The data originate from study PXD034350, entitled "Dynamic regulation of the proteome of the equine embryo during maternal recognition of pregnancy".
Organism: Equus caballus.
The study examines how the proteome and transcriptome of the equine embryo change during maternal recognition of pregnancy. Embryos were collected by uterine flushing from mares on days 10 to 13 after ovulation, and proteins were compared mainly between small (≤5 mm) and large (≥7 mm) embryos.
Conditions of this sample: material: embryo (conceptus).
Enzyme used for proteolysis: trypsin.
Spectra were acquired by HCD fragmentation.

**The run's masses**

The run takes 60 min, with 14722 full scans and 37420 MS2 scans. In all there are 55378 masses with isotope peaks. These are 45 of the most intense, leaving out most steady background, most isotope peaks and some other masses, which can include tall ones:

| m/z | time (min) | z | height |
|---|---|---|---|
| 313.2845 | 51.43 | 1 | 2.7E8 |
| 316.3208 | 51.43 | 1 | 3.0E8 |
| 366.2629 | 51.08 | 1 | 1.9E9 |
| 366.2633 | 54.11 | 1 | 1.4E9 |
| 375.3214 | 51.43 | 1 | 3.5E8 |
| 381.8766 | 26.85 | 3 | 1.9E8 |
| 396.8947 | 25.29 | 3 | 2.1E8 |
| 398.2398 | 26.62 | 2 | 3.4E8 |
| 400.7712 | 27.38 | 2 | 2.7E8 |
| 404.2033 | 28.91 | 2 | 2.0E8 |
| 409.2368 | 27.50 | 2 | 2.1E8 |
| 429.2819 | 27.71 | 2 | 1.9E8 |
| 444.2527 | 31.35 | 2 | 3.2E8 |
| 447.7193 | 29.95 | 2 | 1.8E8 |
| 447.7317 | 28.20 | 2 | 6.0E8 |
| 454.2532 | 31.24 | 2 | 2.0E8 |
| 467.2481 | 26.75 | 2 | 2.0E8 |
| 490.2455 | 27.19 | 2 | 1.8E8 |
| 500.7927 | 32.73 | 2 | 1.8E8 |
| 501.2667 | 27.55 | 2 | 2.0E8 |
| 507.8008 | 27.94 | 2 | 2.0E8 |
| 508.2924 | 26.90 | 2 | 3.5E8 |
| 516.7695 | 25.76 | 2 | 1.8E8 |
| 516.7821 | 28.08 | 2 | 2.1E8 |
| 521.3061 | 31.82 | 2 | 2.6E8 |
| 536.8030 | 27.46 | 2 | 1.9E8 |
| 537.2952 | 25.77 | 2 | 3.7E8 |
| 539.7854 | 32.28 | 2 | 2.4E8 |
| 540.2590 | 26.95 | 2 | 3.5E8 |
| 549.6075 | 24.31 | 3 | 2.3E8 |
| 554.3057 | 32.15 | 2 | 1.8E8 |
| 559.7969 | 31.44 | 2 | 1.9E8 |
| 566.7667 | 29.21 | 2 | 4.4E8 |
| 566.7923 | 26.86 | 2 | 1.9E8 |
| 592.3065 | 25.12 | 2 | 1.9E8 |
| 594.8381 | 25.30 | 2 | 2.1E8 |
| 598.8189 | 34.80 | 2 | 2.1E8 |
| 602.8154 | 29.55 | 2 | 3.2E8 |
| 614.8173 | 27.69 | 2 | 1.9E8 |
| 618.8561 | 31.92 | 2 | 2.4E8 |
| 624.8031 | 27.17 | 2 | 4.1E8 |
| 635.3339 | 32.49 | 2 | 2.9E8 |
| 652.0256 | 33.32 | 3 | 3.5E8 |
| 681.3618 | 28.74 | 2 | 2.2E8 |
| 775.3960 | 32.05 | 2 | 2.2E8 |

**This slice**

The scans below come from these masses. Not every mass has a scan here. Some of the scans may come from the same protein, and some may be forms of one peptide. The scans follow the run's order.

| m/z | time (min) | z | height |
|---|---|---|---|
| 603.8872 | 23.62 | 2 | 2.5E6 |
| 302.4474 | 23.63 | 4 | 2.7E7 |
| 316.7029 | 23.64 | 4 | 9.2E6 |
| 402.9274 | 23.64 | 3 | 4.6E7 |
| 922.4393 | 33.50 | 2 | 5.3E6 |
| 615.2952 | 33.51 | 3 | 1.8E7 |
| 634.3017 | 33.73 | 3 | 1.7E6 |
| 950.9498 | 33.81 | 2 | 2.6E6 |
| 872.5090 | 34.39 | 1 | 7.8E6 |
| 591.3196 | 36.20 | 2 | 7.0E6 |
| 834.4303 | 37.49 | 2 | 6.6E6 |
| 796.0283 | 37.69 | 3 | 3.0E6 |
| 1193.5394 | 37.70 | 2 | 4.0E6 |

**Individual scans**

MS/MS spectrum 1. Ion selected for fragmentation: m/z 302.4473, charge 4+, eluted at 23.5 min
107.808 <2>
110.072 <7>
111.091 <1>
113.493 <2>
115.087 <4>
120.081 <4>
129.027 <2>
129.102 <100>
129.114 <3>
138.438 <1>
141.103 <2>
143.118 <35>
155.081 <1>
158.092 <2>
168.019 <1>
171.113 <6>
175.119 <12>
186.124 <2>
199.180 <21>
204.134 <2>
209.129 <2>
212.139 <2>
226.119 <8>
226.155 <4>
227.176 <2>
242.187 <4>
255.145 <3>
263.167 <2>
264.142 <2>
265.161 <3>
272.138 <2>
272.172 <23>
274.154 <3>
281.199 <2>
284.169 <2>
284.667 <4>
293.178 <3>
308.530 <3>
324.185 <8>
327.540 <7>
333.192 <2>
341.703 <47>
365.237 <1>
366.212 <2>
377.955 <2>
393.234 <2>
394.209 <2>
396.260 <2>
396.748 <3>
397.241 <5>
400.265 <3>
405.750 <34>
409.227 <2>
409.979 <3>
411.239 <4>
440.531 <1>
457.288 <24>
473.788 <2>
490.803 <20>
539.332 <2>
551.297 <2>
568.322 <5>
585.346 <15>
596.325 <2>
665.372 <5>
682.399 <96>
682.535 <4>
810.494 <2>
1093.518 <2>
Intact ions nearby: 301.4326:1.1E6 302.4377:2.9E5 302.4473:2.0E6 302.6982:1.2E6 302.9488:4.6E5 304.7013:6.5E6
Candidate sequences:
#1 IIGLKPQGKPR [99%]
Source protein: Sodium/potassium-transporting ATPase subunit beta (A0A9R1SC67)
Identified fragments:
| m/z | ion |
|---|---|
| 129.114 | imm R |
| 143.118 | int. IG-CO |
| 158.092 | y1-NH3 |
| 171.113 | int. IG |
| 175.119 | y1 |
| 186.124 | int. GK |
| 199.180 | a2 |
| 226.119 | int. PQ |
| 226.155 | int. KP |
| 227.176 | b2 |
| 242.187 | int. LK |
| 255.145 | y2-NH3 |
| 272.172 | y2 |
| 284.667 | y5-NH3(2+) |
| 293.178 | y5(2+) |
| 308.530 | y8(3+) |
| 327.540 | y9(3+) |
| 333.192 | y6-NH3(2+) |
| 341.703 | y6(2+) |
| 365.237 | y10(3+) |
| 396.260 | int. GLKP |
| 397.241 | y7-NH3(2+) |
| 400.265 | y3 |
| 405.750 | y7(2+) |
| 457.288 | y4 |
| 490.803 | y9(2+) |
| 568.322 | y5-NH3 |
| 585.346 | y5 |
| 665.372 | y6-NH3 |
| 682.399 | y6 |
| 810.494 | y7 |

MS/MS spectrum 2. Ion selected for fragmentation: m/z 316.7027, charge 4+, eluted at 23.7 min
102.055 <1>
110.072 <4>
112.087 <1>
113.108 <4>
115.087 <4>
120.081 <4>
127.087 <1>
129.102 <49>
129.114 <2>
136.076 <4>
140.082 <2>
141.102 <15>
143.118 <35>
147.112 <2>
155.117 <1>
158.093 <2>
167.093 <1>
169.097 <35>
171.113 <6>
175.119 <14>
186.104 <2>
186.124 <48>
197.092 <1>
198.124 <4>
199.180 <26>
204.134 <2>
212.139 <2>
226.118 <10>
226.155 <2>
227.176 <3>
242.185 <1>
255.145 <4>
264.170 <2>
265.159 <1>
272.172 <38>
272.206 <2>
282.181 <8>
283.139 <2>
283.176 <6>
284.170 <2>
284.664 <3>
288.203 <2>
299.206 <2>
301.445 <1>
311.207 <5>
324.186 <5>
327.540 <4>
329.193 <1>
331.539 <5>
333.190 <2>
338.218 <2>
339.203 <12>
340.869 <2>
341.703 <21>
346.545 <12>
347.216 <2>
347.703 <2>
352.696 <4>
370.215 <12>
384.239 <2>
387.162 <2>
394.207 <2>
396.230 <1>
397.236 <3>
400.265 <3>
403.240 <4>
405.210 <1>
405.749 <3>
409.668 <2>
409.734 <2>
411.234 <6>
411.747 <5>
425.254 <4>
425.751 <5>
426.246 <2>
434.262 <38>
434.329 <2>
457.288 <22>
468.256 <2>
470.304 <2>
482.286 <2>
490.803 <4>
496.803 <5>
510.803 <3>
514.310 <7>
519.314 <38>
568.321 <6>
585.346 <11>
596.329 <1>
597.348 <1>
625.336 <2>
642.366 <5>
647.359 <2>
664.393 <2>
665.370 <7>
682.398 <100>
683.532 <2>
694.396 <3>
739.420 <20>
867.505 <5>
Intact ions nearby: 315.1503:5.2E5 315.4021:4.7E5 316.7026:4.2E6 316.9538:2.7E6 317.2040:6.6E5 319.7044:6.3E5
Relative to scan 1, the neutral mass is about 57.02 Da heavier. Shared peaks include scan 1's b2, y1, y2, y3, y4, y5, y6 and y6(2+). Shifted by that mass, divided by the ion's charge: that scan's y7(2+) to 434.262, y8(3+) to 327.540, y9(2+) to 519.314, y9(3+) to 346.545, y10(3+) to 384.239.
Candidate sequences:
#1 IIGLK[+57.0215]PQGKPR [70%]
Source protein: Sodium/potassium-transporting ATPase subunit beta (A0A9R1SC67), if the peptide is right
Identified fragments:
| m/z | ion |
|---|---|
| 112.087 | imm R-NH3 |
| 129.114 | imm R |
| 143.118 | int. IG-CO |
| 158.093 | y1-NH3 |
| 171.113 | int. IG |
| 175.119 | y1 |
| 186.124 | int. GK |
| 198.124 | int. PQ-CO |
| 199.180 | a2 |
| 226.118 | int. PQ |
| 226.155 | int. KP |
| 227.176 | b2 |
| 255.145 | y2-NH3 |
| 272.172 | y2 |
| 283.139 | int. PQG |
| 283.176 | int. K[+57.0215]P |
| 284.664 | y5-NH3(2+) |
| 299.206 | int. LK[+57.0215] |
| 327.540 | y8(3+) |
| 333.190 | y6-NH3(2+) |
| 341.703 | y6(2+) |
| 346.545 | y9(3+) |
| 384.239 | y10(3+) |
| 400.265 | y3 |
| 411.234 | int. K[+57.0215]PQ |
| 425.751 | y7-NH3(2+) |
| 434.262 | y7(2+) |
| 457.288 | y4 |
| 468.256 | int. K[+57.0215]PQG |
| 482.286 | y8-NH3(2+) |
| 490.803 | y8(2+) |
| 510.803 | y9-NH3(2+) |
| 519.314 | y9(2+) |
| 568.321 | y5-NH3 |
| 585.346 | y5 |
| 665.370 | y6-NH3 |
| 682.398 | y6 |

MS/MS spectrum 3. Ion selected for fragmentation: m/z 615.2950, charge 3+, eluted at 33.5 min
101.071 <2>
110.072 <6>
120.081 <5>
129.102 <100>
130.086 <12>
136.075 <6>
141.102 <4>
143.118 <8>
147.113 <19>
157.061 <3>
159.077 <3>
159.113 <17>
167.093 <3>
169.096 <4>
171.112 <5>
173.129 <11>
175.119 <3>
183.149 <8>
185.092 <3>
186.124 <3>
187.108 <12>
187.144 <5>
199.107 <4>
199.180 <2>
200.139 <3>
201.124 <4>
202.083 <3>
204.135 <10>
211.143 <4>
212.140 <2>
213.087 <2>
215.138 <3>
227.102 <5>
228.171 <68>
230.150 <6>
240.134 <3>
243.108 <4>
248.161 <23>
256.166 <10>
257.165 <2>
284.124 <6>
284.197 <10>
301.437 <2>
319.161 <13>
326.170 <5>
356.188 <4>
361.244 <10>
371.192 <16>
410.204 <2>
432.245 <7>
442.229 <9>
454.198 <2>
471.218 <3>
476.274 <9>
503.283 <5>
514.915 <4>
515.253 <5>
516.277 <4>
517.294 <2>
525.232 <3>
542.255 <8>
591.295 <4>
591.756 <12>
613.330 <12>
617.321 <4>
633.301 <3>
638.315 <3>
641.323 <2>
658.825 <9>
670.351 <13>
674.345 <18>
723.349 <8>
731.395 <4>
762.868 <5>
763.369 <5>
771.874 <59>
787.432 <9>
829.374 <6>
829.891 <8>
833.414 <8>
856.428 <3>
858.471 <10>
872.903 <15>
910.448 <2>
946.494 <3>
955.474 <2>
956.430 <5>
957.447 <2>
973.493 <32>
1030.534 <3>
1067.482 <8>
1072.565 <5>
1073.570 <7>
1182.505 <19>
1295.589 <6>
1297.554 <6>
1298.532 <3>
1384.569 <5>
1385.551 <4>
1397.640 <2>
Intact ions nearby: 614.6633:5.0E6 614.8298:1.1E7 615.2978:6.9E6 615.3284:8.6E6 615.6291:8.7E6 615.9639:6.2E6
Candidate sequences:
#1 VSDPESYRGYVDDLTK [99%]
Source protein: Sodium/potassium-transporting ATPase subunit beta (A0A9R1SC67)
Identified fragments:
| m/z | ion |
|---|---|
| 129.102 | y1-H2O |
| 130.086 | y1-NH3 |
| 136.075 | imm Y |
| 147.113 | y1 |
| 159.113 | a2 |
| 169.096 | b2-H2O |
| 187.108 | b2 |
| 230.150 | y2-H2O |
| 248.161 | y2 |
| 284.124 | b3-H2O |
| 361.244 | y3 |
| 476.274 | y4 |
| 514.915 | y13(3+) |
| 515.253 | y13(3+)+i |
| 591.295 | y5 |
| 633.301 | int. PESYR |
| 658.825 | y11(2+) |
| 723.349 | y12(2+) |
| 762.868 | y13-H2O(2+) |
| 763.369 | y13-NH3(2+) |
| 771.874 | y13(2+) |
| 872.903 | y15(2+) |
| 910.448 | y8 |

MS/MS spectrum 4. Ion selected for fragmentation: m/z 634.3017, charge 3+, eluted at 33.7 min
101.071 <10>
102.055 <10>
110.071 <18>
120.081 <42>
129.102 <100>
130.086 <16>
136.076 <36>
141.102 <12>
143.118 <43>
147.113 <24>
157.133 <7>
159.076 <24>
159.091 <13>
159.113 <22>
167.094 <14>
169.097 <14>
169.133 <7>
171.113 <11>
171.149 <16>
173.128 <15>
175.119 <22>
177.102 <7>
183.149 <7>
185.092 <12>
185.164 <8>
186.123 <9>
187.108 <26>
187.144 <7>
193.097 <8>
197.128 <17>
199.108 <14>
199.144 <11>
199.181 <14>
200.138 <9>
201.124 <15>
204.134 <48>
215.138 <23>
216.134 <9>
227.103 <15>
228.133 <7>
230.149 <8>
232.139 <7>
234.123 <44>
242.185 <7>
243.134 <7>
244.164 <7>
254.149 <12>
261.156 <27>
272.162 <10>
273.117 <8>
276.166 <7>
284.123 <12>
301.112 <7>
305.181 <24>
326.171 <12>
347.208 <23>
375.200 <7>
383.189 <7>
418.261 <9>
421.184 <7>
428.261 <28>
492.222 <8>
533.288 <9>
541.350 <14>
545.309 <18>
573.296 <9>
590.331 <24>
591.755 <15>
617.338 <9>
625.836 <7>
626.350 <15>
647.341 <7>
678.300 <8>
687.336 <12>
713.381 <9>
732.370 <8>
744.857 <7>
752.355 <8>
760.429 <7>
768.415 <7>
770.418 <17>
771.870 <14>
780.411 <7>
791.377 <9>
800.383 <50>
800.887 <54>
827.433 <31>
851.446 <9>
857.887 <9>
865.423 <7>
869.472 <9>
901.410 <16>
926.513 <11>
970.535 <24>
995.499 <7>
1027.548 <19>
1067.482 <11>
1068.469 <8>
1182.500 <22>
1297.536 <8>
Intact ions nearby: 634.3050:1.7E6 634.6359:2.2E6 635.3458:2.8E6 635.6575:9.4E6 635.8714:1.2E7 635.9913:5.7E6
Candidate sequences: none found

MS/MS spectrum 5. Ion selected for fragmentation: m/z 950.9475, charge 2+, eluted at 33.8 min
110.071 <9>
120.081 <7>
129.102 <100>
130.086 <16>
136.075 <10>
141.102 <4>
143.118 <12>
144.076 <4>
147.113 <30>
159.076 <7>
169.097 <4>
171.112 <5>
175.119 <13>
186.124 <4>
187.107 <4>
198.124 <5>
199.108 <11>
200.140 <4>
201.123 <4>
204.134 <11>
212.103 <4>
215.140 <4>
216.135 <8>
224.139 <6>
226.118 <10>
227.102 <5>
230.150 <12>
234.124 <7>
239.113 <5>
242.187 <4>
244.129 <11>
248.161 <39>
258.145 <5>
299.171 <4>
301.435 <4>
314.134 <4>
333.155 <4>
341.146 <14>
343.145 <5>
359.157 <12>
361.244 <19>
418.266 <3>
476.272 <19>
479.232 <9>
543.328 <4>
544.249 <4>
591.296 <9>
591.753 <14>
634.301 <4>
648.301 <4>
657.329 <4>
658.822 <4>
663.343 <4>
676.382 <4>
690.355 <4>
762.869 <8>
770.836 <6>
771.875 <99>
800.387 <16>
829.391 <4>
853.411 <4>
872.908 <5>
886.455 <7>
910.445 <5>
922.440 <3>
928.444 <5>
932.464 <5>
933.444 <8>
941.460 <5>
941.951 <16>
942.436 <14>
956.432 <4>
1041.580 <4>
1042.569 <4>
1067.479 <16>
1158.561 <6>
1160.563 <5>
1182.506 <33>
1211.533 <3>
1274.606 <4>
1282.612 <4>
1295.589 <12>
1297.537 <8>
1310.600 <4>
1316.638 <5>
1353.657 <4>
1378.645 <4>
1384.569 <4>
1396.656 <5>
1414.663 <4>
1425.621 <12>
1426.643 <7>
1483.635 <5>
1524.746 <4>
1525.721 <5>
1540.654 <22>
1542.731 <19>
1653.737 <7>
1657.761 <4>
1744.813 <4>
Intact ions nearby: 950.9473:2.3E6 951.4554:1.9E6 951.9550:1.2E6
Relative to scan 3, this peptide measures about 57.02 Da heavier. The peaks in common include that scan's y2, y3, y4, y5, y8, y11(2+), y13(2+) and y15(2+). Moved by the same mass: that scan's b2 to 244.129.
Candidate sequences:
#1 [+57.0215]-VSDPESYRGYVDDLTK [85%]
Source protein: Sodium/potassium-transporting ATPase subunit beta (A0A9R1SC67)
Identified fragments:
| m/z | ion |
|---|---|
| 129.102 | a1 |
| 130.086 | y1-NH3 |
| 136.075 | imm Y |
| 147.113 | y1 |
| 199.108 | int. PE-CO |
| 215.140 | int. LT |
| 216.135 | a2 |
| 226.118 | b2-H2O |
| 227.102 | int. PE |
| 230.150 | y2-H2O |
| 244.129 | b2 |
| 248.161 | y2 |
| 314.134 | int. PES |
| 341.146 | b3-H2O |
| 359.157 | b3 |
| 361.244 | y3 |
| 476.272 | y4 |
| 591.296 | y5 |
| 658.822 | y11(2+) |
| 690.355 | y6 |
| 762.869 | y13-H2O(2+) |
| 770.836 | b13(2+) |
| 771.875 | y13(2+) |
| 829.391 | y14(2+) |
| 872.908 | y15(2+) |
| 910.445 | y8 |
| 941.951 | parent-H2O(2+) |
| 942.436 | parent-NH3(2+) |
| 1211.533 | b10 |
| 1282.612 | a11 |
| 1310.600 | b11 |
| 1316.638 | y11 |
| 1425.621 | b12 |
| 1524.746 | y13-H2O |
| 1525.721 | y13-NH3 |
| 1540.654 | b13 |
| 1542.731 | y13 |
| 1653.737 | b14 |
| 1657.761 | y14 |
| 1744.813 | y15 |

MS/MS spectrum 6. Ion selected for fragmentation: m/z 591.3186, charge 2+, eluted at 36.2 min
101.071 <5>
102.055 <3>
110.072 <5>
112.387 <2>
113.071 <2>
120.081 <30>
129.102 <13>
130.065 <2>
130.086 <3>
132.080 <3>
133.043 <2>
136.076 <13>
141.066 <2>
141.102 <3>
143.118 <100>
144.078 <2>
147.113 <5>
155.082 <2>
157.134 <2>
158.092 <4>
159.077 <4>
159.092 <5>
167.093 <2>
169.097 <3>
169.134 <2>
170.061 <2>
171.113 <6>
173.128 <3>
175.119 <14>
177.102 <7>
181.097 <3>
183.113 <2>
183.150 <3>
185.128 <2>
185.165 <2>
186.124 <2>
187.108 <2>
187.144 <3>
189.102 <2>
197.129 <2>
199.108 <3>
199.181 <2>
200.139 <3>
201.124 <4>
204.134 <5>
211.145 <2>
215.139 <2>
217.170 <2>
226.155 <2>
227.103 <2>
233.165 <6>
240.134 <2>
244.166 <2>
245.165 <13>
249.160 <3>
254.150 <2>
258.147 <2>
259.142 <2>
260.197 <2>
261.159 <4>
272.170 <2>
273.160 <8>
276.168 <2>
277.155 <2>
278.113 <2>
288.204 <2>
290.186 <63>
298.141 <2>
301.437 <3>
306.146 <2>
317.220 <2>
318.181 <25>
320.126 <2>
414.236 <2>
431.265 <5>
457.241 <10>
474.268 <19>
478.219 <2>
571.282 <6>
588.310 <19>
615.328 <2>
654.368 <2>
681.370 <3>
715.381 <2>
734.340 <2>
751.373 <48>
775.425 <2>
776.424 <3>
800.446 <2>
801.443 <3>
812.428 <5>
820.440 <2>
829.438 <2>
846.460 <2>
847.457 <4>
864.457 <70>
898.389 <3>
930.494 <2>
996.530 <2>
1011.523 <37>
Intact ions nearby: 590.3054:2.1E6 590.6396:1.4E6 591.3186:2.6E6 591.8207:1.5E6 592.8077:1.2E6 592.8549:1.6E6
Candidate sequences:
#1 [+57.0215]-LFLYNPTTR [85%]
Source protein: Sodium/potassium-transporting ATPase subunit beta (A0A9R1SC67)
Identified fragments:
| m/z | ion |
|---|---|
| 120.081 | imm F |
| 136.076 | imm Y |
| 143.118 | a1 |
| 158.092 | y1-NH3 |
| 171.113 | b1 |
| 175.119 | y1 |
| 181.097 | int. PT-H2O |
| 199.108 | int. PT |
| 233.165 | int. FL-CO |
| 249.160 | int. LY-CO |
| 259.142 | y2-NH3 |
| 261.159 | int. FL |
| 276.168 | y2 |
| 277.155 | int. LY |
| 278.113 | int. YN |
| 290.186 | a2 |
| 318.181 | b2 |
| 431.265 | b3 |
| 457.241 | y4-NH3 |
| 474.268 | y4 |
| 571.282 | y5-NH3 |
| 588.310 | y5 |
| 734.340 | y6-NH3 |
| 751.373 | y6 |
| 864.457 | y7 |
| 1011.523 | y8 |

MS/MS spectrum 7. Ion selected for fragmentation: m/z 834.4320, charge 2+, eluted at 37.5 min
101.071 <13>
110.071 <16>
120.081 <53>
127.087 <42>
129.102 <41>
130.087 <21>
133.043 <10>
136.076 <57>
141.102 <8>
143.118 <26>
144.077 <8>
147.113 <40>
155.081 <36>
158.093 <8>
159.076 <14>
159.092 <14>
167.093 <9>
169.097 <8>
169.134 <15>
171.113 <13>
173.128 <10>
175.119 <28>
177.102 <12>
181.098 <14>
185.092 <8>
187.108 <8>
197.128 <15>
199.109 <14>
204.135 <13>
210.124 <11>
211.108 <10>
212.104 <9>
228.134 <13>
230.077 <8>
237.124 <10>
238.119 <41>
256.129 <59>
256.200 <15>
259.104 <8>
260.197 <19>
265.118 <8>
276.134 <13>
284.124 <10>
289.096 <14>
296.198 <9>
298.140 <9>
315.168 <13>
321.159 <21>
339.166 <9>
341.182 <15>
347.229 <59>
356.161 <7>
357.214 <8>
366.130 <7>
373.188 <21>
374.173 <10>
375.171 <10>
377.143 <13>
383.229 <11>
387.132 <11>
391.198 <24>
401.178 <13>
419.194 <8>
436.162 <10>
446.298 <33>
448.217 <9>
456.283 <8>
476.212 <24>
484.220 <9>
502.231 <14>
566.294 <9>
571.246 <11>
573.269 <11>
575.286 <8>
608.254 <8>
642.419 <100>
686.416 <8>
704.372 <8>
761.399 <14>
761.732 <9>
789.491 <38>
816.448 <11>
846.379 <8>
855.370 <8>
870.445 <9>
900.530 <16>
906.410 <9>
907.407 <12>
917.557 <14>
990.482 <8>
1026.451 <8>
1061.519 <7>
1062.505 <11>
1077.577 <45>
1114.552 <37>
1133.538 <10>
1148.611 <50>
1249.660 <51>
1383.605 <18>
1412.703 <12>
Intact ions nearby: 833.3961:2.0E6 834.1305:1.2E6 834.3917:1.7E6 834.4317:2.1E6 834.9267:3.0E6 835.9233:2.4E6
Candidate sequences:
#1 GPTYTAC[+57.0215]QFPVVSLK [90%]
Source protein: Sodium/potassium-transporting ATPase subunit beta (A0A9R1SC67)
Identified fragments:
| m/z | ion |
|---|---|
| 101.071 | imm Q |
| 120.081 | imm F |
| 127.087 | a2 |
| 129.102 | y1-H2O |
| 130.087 | y1-NH3 |
| 133.043 | imm C(cam) |
| 136.076 | imm Y |
| 147.113 | y1 |
| 155.081 | b2 |
| 169.097 | int. VS-H2O |
| 169.134 | int. PV-CO |
| 171.113 | int. PT-CO |
| 181.098 | int. PT-H2O |
| 187.108 | int. VS |
| 197.128 | int. PV |
| 199.109 | int. PT |
| 228.134 | a3 |
| 237.124 | int. TY-CO |
| 238.119 | b3-H2O |
| 256.129 | b3 |
| 260.197 | y2 |
| 265.118 | int. TY |
| 276.134 | int. QF |
| 289.096 | int. C[+57.0215]Q |
| 296.198 | int. PVV |
| 347.229 | y3 |
| 373.188 | int. QFP |
| 383.229 | int. PVVS |
| 391.198 | a4 |
| 401.178 | b4-H2O |
| 419.194 | b4 |
| 436.162 | int. C[+57.0215]QF |
| 446.298 | y4 |
| 502.231 | b5-H2O |
| 566.294 | y10-NH3(2+) |
| 573.269 | b6-H2O |
| 642.419 | y6 |
| 789.491 | y7 |
| 1077.577 | y9 |
| 1148.611 | y10 |
| 1249.660 | y11 |

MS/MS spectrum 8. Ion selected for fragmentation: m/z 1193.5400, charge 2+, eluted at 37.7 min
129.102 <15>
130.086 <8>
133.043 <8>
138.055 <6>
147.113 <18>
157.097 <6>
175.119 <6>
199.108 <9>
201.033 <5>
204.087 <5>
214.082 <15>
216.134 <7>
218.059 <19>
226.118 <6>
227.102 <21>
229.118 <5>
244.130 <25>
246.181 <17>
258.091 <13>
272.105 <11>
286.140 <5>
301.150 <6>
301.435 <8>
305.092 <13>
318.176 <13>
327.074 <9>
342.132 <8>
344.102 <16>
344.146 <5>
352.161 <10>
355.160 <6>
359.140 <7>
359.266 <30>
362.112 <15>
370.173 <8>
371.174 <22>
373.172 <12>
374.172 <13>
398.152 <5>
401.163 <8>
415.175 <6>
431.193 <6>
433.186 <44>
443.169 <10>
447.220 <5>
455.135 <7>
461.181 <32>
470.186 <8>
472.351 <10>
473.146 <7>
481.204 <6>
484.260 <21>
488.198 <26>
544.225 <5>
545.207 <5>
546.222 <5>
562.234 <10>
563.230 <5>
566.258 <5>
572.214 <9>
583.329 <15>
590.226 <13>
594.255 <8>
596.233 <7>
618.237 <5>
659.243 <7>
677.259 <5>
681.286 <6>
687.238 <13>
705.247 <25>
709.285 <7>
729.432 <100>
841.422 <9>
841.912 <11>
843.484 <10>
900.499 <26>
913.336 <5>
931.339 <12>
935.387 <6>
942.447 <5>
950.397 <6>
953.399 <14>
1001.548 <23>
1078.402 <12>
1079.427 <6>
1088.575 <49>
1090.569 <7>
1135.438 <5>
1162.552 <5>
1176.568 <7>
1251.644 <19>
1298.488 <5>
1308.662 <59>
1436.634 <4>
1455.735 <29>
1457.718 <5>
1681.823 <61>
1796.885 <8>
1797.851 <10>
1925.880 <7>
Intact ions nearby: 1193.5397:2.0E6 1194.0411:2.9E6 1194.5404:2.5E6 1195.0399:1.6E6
Candidate sequences:
#1 GC[+57.0215]SGVEDPEFGYSTGNPC[+57.0215]ILVK [99%]
Source protein: Sodium/potassium-transporting ATPase subunit beta (A0A9R1SC67)
Identified fragments:
| m/z | ion |
|---|---|
| 129.102 | y1-H2O |
| 130.086 | y1-NH3 |
| 133.043 | imm C(cam) |
| 147.113 | y1 |
| 157.097 | int. GV |
| 199.108 | int. PE-CO |
| 218.059 | b2 |
| 226.118 | int. SGV-H2O |
| 227.102 | int. PE |
| 229.118 | int. VE |
| 244.130 | int. SGV |
| 246.181 | y2 |
| 258.091 | int. PC[+57.0215] |
| 286.140 | int. GVE |
| 305.092 | b3 |
| 342.132 | int. EDP |
| 344.102 | b4-H2O |
| 344.146 | int. VED |
| 359.266 | y3 |
| 362.112 | b4 |
| 370.173 | int. TGNP |
| 371.174 | int. PC[+57.0215]I |
| 373.172 | int. SGVE |
| 374.172 | int. PEF |
| 431.193 | int. PEFG |
| 433.186 | a5 |
| 443.169 | b5-H2O |
| 461.181 | b5 |
| 472.351 | y4 |
| 484.260 | int. PC[+57.0215]IL |
| 572.214 | b6-H2O |
| 583.329 | int. PC[+57.0215]ILV |
| 590.226 | b6 |
| 594.255 | int. PEFGY |
| 677.259 | a7 |
| 681.286 | int. PEFGYS |
| 687.238 | b7-H2O |
| 705.247 | b7 |
| 729.432 | y6 |
| 841.422 | y15(2+) |
| 843.484 | y7 |
| 900.499 | y8 |
| 913.336 | b9-H2O |
| 931.339 | b9 |
| 1001.548 | y9 |
| 1078.402 | b10 |
| 1088.575 | y10 |
| 1135.438 | b11 |
| 1251.644 | y11 |
| 1298.488 | b12 |
| 1308.662 | y12 |
| 1455.735 | y13 |
| 1681.823 | y15 |
| 1925.880 | y17 |

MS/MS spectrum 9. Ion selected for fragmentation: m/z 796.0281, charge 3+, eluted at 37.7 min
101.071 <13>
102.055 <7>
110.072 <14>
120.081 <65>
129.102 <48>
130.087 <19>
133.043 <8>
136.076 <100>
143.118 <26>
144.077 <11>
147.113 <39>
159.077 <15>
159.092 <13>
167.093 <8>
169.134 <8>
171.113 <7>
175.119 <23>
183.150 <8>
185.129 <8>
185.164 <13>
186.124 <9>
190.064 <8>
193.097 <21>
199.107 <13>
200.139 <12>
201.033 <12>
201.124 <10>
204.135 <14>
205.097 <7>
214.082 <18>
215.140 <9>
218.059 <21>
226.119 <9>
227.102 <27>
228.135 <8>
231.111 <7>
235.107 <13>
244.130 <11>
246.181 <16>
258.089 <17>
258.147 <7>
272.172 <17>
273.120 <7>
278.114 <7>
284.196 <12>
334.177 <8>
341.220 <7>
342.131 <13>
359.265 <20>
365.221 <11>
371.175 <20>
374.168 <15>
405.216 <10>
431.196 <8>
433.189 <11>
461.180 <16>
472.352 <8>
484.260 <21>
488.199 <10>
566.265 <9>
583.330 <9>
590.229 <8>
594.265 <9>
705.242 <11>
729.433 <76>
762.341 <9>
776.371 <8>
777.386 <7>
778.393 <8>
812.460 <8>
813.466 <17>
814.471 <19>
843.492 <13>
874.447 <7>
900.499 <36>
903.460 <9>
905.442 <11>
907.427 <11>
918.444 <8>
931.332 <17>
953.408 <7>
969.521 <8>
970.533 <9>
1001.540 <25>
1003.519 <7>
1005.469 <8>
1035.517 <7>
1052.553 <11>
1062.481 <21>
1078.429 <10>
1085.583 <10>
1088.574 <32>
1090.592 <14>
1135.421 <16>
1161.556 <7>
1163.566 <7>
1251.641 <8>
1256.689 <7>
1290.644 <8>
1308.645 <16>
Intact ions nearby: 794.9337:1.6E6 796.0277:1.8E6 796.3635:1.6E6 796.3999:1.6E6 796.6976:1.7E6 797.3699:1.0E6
Same neutral mass as scan 8, in a different charge state and at about the same time. Recurring here: scan 8's y4, y6, y7, y8, y9, y10, y11 and y12.
Candidate sequences:
#1 GC[+57.0215]SGVEDPEFGYSTGNPC[+57.0215]ILVK [99%]
Source protein: Sodium/potassium-transporting ATPase subunit beta (A0A9R1SC67)
Identified fragments:
| m/z | ion |
|---|---|
| 102.055 | imm E |
| 120.081 | imm F |
| 129.102 | y1-H2O |
| 130.087 | y1-NH3 |
| 133.043 | imm C(cam) |
| 136.076 | imm Y |
| 147.113 | y1 |
| 159.077 | int. TG |
| 190.064 | a2 |
| 199.107 | int. PE-CO |
| 205.097 | int. FG |
| 218.059 | b2 |
| 226.119 | int. SGV-H2O |
| 227.102 | int. PE |
| 244.130 | int. SGV |
| 246.181 | y2 |
| 258.089 | int. PC[+57.0215] |
| 273.120 | int. TGN |
| 342.131 | int. EDP |
| 359.265 | y3 |
| 365.221 | y6(2+) |
| 371.175 | int. PC[+57.0215]I |
| 374.168 | int. PEF |
| 431.196 | int. PEFG |
| 433.189 | a5 |
| 461.180 | b5 |
| 472.352 | y4 |
| 484.260 | int. PC[+57.0215]IL |
| 583.330 | int. PC[+57.0215]ILV |
| 590.229 | b6 |
| 705.242 | b7 |
| 729.433 | y6 |
| 843.492 | y7 |
| 900.499 | y8 |
| 931.332 | b9 |
| 1001.540 | y9 |
| 1078.429 | b10 |
| 1088.574 | y10 |
| 1135.421 | b11 |
| 1251.641 | y11 |
| 1290.644 | y12-H2O |
| 1308.645 | y12 |

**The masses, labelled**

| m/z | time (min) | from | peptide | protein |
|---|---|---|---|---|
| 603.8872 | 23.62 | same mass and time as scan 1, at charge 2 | IIGLKPQGKPR | Sodium/potassium-transporting ATPase subunit beta (A0A9R1SC67) |
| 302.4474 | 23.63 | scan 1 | IIGLKPQGKPR | Sodium/potassium-transporting ATPase subunit beta (A0A9R1SC67) |
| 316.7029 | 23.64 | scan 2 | IIGLK[+57.0215]PQGKPR (uncertain) | Sodium/potassium-transporting ATPase subunit beta (A0A9R1SC67), if the peptide is right |
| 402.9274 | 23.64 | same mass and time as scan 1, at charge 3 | IIGLKPQGKPR | Sodium/potassium-transporting ATPase subunit beta (A0A9R1SC67) |
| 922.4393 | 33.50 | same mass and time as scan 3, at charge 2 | VSDPESYRGYVDDLTK | Sodium/potassium-transporting ATPase subunit beta (A0A9R1SC67) |
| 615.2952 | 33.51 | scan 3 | VSDPESYRGYVDDLTK | Sodium/potassium-transporting ATPase subunit beta (A0A9R1SC67) |
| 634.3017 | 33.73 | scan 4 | not assigned | - |
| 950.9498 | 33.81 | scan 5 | [+57.0215]-VSDPESYRGYVDDLTK | Sodium/potassium-transporting ATPase subunit beta (A0A9R1SC67) |
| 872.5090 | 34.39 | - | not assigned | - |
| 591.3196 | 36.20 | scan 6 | [+57.0215]-LFLYNPTTR | Sodium/potassium-transporting ATPase subunit beta (A0A9R1SC67) |
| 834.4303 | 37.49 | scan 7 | GPTYTAC[+57.0215]QFPVVSLK | Sodium/potassium-transporting ATPase subunit beta (A0A9R1SC67) |
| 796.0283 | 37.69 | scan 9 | GC[+57.0215]SGVEDPEFGYSTGNPC[+57.0215]ILVK | Sodium/potassium-transporting ATPase subunit beta (A0A9R1SC67) |
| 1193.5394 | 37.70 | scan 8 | GC[+57.0215]SGVEDPEFGYSTGNPC[+57.0215]ILVK | Sodium/potassium-transporting ATPase subunit beta (A0A9R1SC67) |

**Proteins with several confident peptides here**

- Scans 1, 3, 5, 6, 7, 8 and 9: 5 peptides of Sodium/potassium-transporting ATPase subunit beta (A0A9R1SC67). These scans cover residues 18-26, 97-112, 138-174 and 178-188 of its 279 residues. Scan 2 may belong here too.